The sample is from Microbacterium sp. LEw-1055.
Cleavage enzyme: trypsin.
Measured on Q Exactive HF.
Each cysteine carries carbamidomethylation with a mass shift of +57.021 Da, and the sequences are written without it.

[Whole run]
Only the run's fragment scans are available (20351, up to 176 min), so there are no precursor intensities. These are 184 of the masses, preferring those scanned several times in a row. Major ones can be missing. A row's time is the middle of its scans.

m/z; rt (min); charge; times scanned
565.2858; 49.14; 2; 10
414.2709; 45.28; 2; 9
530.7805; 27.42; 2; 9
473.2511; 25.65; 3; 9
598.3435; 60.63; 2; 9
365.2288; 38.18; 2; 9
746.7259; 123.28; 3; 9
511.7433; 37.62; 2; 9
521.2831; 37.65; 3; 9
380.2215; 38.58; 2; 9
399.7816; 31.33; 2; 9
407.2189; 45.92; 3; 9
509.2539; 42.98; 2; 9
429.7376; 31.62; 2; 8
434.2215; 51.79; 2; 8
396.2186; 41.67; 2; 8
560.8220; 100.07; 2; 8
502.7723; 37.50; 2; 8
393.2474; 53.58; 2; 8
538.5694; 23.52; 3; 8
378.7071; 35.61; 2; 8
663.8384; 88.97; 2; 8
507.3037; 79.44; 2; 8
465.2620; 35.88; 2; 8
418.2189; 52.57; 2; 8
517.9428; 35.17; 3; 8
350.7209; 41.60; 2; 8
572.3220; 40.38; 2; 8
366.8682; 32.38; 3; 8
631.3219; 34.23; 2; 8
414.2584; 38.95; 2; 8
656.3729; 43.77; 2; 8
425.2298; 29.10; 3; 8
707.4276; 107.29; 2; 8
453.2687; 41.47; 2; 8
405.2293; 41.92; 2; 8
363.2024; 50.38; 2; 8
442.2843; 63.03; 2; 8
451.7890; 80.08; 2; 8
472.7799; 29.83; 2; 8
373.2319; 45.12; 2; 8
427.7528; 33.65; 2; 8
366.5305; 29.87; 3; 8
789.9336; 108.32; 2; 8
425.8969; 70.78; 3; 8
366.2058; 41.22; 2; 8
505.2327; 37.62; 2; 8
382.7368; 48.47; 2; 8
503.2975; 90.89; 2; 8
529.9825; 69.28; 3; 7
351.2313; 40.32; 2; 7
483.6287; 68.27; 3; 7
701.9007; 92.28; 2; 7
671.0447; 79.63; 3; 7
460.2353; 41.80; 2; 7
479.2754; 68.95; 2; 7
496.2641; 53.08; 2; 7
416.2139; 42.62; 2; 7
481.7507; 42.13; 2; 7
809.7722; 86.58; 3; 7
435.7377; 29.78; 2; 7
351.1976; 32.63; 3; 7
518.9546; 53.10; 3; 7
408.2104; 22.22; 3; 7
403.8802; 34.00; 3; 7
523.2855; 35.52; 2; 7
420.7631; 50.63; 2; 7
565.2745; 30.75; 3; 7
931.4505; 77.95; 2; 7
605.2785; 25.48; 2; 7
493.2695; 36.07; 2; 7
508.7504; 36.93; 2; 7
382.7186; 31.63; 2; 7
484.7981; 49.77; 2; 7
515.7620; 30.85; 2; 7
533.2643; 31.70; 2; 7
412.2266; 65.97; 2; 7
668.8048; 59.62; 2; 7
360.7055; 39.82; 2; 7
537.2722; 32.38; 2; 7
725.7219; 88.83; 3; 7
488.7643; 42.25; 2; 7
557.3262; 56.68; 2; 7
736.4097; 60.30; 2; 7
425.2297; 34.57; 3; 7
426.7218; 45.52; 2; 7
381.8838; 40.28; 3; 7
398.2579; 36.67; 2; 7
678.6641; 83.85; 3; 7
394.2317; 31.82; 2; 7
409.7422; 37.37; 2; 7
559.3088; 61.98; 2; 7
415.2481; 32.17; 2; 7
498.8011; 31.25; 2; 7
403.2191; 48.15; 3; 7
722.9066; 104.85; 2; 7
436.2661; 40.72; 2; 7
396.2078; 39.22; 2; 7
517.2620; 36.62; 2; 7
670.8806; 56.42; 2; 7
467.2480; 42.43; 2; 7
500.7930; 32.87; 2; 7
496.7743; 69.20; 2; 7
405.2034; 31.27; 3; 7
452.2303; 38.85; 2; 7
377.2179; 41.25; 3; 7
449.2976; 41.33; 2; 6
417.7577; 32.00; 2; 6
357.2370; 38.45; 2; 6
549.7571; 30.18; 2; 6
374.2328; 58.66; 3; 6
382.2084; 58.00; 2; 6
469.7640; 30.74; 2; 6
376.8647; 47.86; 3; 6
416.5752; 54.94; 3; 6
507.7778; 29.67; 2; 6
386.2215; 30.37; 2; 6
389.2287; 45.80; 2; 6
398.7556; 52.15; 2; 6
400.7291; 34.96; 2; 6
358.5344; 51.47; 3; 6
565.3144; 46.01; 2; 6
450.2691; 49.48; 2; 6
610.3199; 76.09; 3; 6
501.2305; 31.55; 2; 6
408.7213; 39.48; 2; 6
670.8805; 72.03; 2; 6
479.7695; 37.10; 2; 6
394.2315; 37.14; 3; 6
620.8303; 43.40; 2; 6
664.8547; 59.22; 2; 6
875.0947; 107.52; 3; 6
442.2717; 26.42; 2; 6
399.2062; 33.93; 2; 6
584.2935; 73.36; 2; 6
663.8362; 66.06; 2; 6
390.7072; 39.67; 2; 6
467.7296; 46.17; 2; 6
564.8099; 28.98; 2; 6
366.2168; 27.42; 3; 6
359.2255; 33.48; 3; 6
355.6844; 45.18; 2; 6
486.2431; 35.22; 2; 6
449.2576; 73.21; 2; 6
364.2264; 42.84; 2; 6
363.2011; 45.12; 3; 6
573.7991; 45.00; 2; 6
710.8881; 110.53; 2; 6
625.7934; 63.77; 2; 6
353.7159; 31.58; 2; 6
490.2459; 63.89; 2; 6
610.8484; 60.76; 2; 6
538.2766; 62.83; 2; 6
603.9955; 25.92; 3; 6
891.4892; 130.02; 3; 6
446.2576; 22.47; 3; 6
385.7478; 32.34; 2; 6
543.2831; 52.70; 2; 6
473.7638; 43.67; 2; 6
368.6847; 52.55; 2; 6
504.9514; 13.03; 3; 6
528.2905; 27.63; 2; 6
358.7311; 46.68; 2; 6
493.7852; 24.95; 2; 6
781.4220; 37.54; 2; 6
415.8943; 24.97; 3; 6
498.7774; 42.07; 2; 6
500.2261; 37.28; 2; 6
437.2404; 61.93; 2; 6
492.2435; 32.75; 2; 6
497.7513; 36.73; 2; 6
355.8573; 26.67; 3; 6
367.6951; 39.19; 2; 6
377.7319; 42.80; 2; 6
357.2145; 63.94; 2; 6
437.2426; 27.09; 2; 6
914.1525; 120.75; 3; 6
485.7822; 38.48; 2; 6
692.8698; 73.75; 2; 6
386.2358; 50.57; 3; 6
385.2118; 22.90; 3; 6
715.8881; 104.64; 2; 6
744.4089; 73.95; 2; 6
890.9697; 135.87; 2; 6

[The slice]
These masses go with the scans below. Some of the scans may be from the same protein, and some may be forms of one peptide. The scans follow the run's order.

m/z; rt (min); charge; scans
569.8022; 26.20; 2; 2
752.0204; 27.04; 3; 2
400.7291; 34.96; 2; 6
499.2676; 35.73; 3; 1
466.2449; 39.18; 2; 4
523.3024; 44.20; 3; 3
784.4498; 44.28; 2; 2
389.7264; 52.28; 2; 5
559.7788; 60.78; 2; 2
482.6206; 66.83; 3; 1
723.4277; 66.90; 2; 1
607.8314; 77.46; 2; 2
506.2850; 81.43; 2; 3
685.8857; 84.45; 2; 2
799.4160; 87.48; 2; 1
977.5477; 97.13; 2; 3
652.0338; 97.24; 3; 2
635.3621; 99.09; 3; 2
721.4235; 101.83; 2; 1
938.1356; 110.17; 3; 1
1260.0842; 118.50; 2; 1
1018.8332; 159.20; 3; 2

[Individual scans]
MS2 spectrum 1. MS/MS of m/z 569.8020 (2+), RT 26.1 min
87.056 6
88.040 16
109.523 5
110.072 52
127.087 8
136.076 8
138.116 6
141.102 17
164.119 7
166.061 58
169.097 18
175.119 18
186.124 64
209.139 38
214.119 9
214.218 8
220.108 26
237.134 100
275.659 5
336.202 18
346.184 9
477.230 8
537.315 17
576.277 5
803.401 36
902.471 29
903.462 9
Putative peptide: VHVNITEGNR
Probability: 99%
Matched peaks: 87.056: immonium N, 110.072: immonium H, 175.119: y1, 186.124: int VN-28, 209.139: a2, 214.119: int VN, 237.134: b2, 336.202: b3, 346.184: y3, 576.277: y5, 803.401: y7, 902.471: y8

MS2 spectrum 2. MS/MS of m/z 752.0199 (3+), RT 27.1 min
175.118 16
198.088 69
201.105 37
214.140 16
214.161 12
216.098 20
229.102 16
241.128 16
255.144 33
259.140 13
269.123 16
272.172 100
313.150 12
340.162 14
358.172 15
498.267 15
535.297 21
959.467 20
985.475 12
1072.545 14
Putative peptide: AGSAAAGAADRPSADASSNGAPEPR
Probability: 90%
Matched peaks: 175.118: y1, 198.088: b3-18, 216.098: b3, 255.144: y2-17, 269.123: b4-18, 272.172: y2, 340.162: b5-18, 358.172: b5, 498.267: y4, 985.475: y10

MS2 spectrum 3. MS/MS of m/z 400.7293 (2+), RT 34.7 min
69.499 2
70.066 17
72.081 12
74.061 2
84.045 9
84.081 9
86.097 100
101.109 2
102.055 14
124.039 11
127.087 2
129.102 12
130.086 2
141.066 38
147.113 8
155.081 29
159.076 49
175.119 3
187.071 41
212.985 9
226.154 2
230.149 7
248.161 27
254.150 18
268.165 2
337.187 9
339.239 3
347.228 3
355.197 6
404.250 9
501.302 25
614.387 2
Putative peptide: GELPGVTK
Probability: 99%
Matched peaks: 70.066: immonium P, 72.081: immonium V, 74.061: immonium T, 84.045: immonium E-18, 84.081: immonium K-17, 86.097: immonium L/I, 101.109: immonium K, 102.055: immonium E, 127.087: int PG-28, 129.102: y1-18, 130.086: y1-17, 147.113: y1, 155.081: int PG, 159.076: a2, 187.071: b2, 230.149: y2-18, 248.161: y2, 254.150: int PGV, 268.165: int LPG, 347.228: y3, 355.197: int PGVT, 404.250: y4, 501.302: y5, 614.387: y6

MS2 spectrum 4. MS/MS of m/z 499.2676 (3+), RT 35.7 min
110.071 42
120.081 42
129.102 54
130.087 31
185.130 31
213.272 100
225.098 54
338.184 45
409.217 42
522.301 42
Putative peptide: SHLALVGTANAQGEK
Probability: 90%
Matched peaks: 110.071: immonium H, 129.102: y1-18, 130.087: y1-17, 185.130: int LA, 225.098: b2, 338.184: b3, 409.217: b4, 522.301: b5

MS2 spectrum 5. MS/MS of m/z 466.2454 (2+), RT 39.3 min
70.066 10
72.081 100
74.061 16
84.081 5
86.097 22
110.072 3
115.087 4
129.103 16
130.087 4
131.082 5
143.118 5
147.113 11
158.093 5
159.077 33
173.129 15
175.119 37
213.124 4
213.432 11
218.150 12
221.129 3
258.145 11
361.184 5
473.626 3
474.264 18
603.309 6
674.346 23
Putative peptide: TGVAELADR
Probability: 99%
Matched peaks: 72.081: immonium V, 74.061: a1, 86.097: immonium L/I, 131.082: a2, 158.093: y1-17, 159.077: b2, 175.119: y1, 258.145: b3, 361.184: y3, 474.264: y4, 603.309: y5, 674.346: y6

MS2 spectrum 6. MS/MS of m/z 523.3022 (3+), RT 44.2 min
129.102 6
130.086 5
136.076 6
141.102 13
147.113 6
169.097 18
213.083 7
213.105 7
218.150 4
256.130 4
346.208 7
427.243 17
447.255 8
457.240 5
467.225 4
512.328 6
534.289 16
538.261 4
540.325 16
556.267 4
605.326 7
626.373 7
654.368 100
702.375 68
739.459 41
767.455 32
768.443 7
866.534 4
Putative peptide: ARGAAINIVPASTGAAK
Probability: 99%
Matched peaks: 129.102: y1-18, 130.086: y1-17, 141.102: int PA-28, 147.113: y1, 169.097: int PA, 218.150: y2, 256.130: int PAS, 346.208: y4, 427.243: b5, 447.255: y5, 512.328: a6, 534.289: y6, 540.325: b6, 605.326: y7, 626.373: a7, 654.368: b7, 702.375: y8, 739.459: a8, 767.455: b8

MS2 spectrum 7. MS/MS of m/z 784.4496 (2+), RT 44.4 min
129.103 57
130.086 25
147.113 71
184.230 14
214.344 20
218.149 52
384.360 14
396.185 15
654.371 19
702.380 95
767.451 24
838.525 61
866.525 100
Same neutral mass as scan 6, at another charge and at about the same time. The peaks in common include that scan's b7, b8, y1, y2 and y8.
Putative peptide: ARGAAINIVPASTGAAK
Probability: 90%
Matched peaks: 129.103: y1-18, 130.086: y1-17, 147.113: y1, 218.149: y2, 654.371: b7, 702.380: y8, 767.451: b8, 838.525: a9, 866.525: b9

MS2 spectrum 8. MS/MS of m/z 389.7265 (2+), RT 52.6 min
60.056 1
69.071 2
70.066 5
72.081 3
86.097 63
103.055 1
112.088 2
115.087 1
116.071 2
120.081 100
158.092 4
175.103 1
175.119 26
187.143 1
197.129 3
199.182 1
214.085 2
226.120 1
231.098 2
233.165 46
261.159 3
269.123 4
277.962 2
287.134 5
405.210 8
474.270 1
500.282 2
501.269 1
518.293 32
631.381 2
Putative peptide: unidentified

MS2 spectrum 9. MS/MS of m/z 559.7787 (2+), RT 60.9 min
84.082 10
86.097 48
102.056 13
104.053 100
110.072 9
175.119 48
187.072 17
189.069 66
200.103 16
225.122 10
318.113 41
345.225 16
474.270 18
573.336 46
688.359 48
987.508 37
Putative peptide: MGELDVEVAR
Probability: 99%
Matched peaks: 86.097: immonium L/I, 102.056: immonium E, 104.053: immonium M, 175.119: y1, 187.072: int GE, 189.069: b2, 318.113: b3, 345.225: y3, 474.270: y4, 573.336: y5, 688.359: y6, 987.508: y9

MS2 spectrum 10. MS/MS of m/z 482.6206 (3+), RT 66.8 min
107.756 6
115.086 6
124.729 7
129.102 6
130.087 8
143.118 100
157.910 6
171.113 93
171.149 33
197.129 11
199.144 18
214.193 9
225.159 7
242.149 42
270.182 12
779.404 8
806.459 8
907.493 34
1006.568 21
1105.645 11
Putative peptide: VAAVVVTFNRLEK
Probability: 99%
Matched peaks: 129.102: y1-18, 130.087: y1-17, 143.118: a2, 171.113: b2, 171.149: int VV-28, 199.144: int VV, 242.149: b3, 270.182: int AVV, 806.459: y6, 907.493: y7, 1006.568: y8, 1105.645: y9

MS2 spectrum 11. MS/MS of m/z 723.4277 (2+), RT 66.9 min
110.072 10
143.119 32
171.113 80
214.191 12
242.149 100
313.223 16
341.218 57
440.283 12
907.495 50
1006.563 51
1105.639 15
The same neutral mass as scan 10, at another charge and at about the same time. Recurring here: that scan's b2, b3, y7, y8 and y9.
Putative peptide: VAAVVVTFNRLEK
Probability: 90%
Matched peaks: 143.119: a2, 171.113: b2, 242.149: b3, 313.223: a4, 341.218: b4, 440.283: b5, 907.495: y7, 1006.563: y8, 1105.639: y9

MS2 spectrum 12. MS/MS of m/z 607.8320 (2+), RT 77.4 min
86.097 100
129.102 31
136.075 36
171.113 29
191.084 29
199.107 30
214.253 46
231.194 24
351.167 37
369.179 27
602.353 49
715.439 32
Putative peptide: [-17.0265]-QAVSMIDAIRK
Probability: 90%
Matched peaks: 86.097: immonium L/I, 129.102: y1-18, 171.113: int AV, 351.167: b4-18, 369.179: b4, 602.353: y5, 715.439: y6

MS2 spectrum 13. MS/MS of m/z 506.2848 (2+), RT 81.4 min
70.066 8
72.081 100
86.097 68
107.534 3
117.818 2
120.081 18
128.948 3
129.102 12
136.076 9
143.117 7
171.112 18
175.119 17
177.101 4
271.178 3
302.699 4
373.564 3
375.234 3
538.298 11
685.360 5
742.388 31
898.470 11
Putative peptide: LGVGFYSLR
Probability: 99%
Matched peaks: 72.081: immonium V, 86.097: immonium L/I, 120.081: immonium F, 136.076: immonium Y, 143.117: a2, 171.112: b2, 175.119: y1, 271.178: y2-17, 375.234: y3, 538.298: y4, 685.360: y5, 742.388: y6, 898.470: y8

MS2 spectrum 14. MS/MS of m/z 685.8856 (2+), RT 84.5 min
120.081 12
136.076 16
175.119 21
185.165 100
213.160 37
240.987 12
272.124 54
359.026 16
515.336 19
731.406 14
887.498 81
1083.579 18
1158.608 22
Putative peptide: LVDGVGVTDVLAGR
Probability: 90%
Matched peaks: 175.119: y1, 185.165: a2, 213.160: b2, 272.124: int VDG, 515.336: y5, 731.406: y7, 887.498: y9, 1158.608: y12

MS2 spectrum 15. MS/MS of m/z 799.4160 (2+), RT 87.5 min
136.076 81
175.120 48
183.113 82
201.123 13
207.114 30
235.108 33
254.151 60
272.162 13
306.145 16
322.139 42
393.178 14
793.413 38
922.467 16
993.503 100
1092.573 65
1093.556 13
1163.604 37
Putative peptide: LSAYAVAEEQTFLR
Probability: 99%
Matched peaks: 136.076: immonium Y, 175.120: y1, 183.113: b2-18, 201.123: b2, 207.114: int AY-28, 235.108: int AY, 254.151: b3-18, 272.162: b3, 306.145: int AYA, 322.139: int SAY, 393.178: int SAYA, 922.467: y7, 993.503: y8, 1092.573: y9, 1163.604: y10

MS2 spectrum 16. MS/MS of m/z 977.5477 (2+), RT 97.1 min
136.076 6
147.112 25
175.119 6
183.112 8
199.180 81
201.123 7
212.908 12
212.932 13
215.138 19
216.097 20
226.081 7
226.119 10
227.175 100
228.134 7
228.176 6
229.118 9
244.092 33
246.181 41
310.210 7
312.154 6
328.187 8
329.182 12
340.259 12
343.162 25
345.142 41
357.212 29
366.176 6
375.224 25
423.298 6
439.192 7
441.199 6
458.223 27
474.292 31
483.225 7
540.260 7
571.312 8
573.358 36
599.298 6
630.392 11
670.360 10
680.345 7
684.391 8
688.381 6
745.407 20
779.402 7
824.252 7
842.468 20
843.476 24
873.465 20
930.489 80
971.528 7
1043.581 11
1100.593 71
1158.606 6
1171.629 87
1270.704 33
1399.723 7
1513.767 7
Putative peptide: LILTNEVAGLGGAGDVVEVK
Probability: 99%
Matched peaks: 147.112: y1, 199.180: a2, 201.123: int EV-28, 215.138: int LT, 216.097: int TN, 226.081: int NE-18, 227.175: b2, 228.134: int VAG, 229.118: int EV, 244.092: int NE, 246.181: y2, 328.187: int VVE, 329.182: int LTN, 340.259: b3, 343.162: int NEV, 345.142: int TNE, 357.212: y3-18, 375.224: y3, 423.298: b4-18, 458.223: int LTNE, 474.292: y4, 573.358: y5, 684.391: b6, 688.381: y6, 745.407: y7, 873.465: y9, 930.489: y10, 1043.581: y11, 1100.593: y12, 1171.629: y13, 1270.704: y14, 1513.767: y16

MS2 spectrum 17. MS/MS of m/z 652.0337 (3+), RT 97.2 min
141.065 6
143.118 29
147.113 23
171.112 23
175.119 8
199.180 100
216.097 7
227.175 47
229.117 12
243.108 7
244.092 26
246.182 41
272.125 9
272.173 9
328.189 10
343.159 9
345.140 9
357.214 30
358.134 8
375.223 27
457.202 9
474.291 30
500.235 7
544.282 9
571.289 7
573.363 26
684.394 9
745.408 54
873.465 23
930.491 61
Same neutral mass as scan 16, in a different charge state and at about the same time. Shared peaks include that scan's y1, y2, y3, y4, y5, y7, y9 and y10.
Putative peptide: LILTNEVAGLGGAGDVVEVK
Probability: 99%
Matched peaks: 143.118: int VA-28, 147.113: y1, 171.112: int VA, 199.180: a2, 216.097: int TN, 227.175: b2, 229.117: int EV, 243.108: int GGAG, 244.092: int NE, 246.182: y2, 272.125: int GDV, 328.189: int VVE, 343.159: int NEV, 345.140: int TNE, 357.214: y3-18, 375.223: y3, 474.291: y4, 573.363: y5, 684.394: b6, 745.408: y7, 873.465: y9, 930.491: y10

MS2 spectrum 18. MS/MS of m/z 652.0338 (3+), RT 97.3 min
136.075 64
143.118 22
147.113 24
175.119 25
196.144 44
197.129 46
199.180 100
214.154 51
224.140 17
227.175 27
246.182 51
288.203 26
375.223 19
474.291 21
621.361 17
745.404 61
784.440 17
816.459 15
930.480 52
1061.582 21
Same precursor as scan 17 and at about the same time. The peaks in common include scan 17's b2, y1, y2, y3, y4, y7 and y10.
Putative peptide: LILTNEVAGLGGAGDVVEVK
Probability: 90%
Matched peaks: 147.113: y1, 199.180: a2, 227.175: b2, 246.182: y2, 375.223: y3, 474.291: y4, 745.404: y7, 930.480: y10

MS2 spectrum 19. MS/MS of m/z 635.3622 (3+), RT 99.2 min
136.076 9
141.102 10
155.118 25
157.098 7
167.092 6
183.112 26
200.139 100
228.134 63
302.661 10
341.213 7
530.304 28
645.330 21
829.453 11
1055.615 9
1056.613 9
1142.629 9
Putative peptide: NIGVALGHSLLALDNLQR
Probability: 90%
Matched peaks: 157.098: int GV, 200.139: a2, 228.134: b2, 530.304: y4, 645.330: y5, 829.453: y7, 1055.615: y9, 1056.613: y9 13C

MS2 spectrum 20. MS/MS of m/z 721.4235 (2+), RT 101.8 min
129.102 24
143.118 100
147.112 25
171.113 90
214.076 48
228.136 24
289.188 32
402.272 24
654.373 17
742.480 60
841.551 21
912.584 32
Putative peptide: GLGSSGAAVVAGLLAAK
Probability: 99%
Matched peaks: 129.102: y1-18, 143.118: a2, 147.112: y1, 171.113: b2, 228.136: b3, 289.188: y3, 402.272: y4, 742.480: y8, 841.551: y9, 912.584: y10

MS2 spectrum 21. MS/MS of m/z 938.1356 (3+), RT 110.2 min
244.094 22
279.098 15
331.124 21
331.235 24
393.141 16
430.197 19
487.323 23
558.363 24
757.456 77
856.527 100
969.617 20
Putative peptide: VSDQIDYLTASEENDYIVAQAGVALK
Probability: 90%
Matched peaks: 244.094: int DQ, 279.098: int DY, 331.124: int SDQ, 331.235: y3, 393.141: int NDY, 430.197: b4, 487.323: y5, 558.363: y6, 757.456: y8, 856.527: y9, 969.617: y10

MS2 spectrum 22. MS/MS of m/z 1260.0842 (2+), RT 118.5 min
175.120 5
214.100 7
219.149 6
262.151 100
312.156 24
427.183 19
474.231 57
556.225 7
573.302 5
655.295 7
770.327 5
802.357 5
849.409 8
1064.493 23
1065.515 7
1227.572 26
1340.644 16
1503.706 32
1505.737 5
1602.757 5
Putative peptide: FVDPVDDEVYLYSQFEVPDSR
Probability: 99%
Matched peaks: 175.120: y1, 219.149: a2, 262.151: y2, 312.156: int VDP, 427.183: int DPVD, 474.231: y4, 556.225: int PVDDE, 573.302: y5, 655.295: int PVDDEV, 770.327: b7-18, 849.409: y7, 1064.493: y9, 1227.572: y10, 1340.644: y11, 1503.706: y12, 1602.757: y13

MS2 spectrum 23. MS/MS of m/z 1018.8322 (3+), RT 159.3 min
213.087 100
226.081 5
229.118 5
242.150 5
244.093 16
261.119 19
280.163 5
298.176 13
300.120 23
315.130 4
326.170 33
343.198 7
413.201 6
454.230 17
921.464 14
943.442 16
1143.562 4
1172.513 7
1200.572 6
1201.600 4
Putative peptide: unknown

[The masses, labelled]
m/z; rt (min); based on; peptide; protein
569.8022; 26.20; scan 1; VHVNITEGNR; a variant or close relative of rplS
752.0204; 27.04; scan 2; AGSAAAGAADRPSADASSNGAPEPR; -
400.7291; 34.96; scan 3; GELPGVTK; rpsN
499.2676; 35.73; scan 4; SHLALVGTANAQGEK; -
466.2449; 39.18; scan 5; TGVAELADR; -
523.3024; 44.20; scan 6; ARGAAINIVPASTGAAK; Glyceraldehyde-3-phosphate dehydrogenase (A0A147F0M0)
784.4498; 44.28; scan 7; ARGAAINIVPASTGAAK; Glyceraldehyde-3-phosphate dehydrogenase (A0A147F0M0)
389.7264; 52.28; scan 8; unassigned; -
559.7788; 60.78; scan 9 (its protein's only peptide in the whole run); MGELDVEVAR; Phosphate-specific transport system accessory protein PhoU (A0A4Y4B596) (rests on one peptide)
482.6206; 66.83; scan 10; VAAVVVTFNRLEK; -
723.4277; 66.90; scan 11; VAAVVVTFNRLEK; -
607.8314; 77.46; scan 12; [-17.0265]-QAVSMIDAIRK; -
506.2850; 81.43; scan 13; LGVGFYSLR; -
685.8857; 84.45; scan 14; LVDGVGVTDVLAGR; -
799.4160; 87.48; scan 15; LSAYAVAEEQTFLR; -
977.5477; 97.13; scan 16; LILTNEVAGLGGAGDVVEVK; -
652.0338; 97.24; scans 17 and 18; LILTNEVAGLGGAGDVVEVK; -
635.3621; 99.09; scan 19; NIGVALGHSLLALDNLQR; -
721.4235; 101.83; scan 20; GLGSSGAAVVAGLLAAK; -
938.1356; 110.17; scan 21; VSDQIDYLTASEENDYIVAQAGVALK; -
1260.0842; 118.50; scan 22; FVDPVDDEVYLYSQFEVPDSR; -
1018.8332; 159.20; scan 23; unassigned; -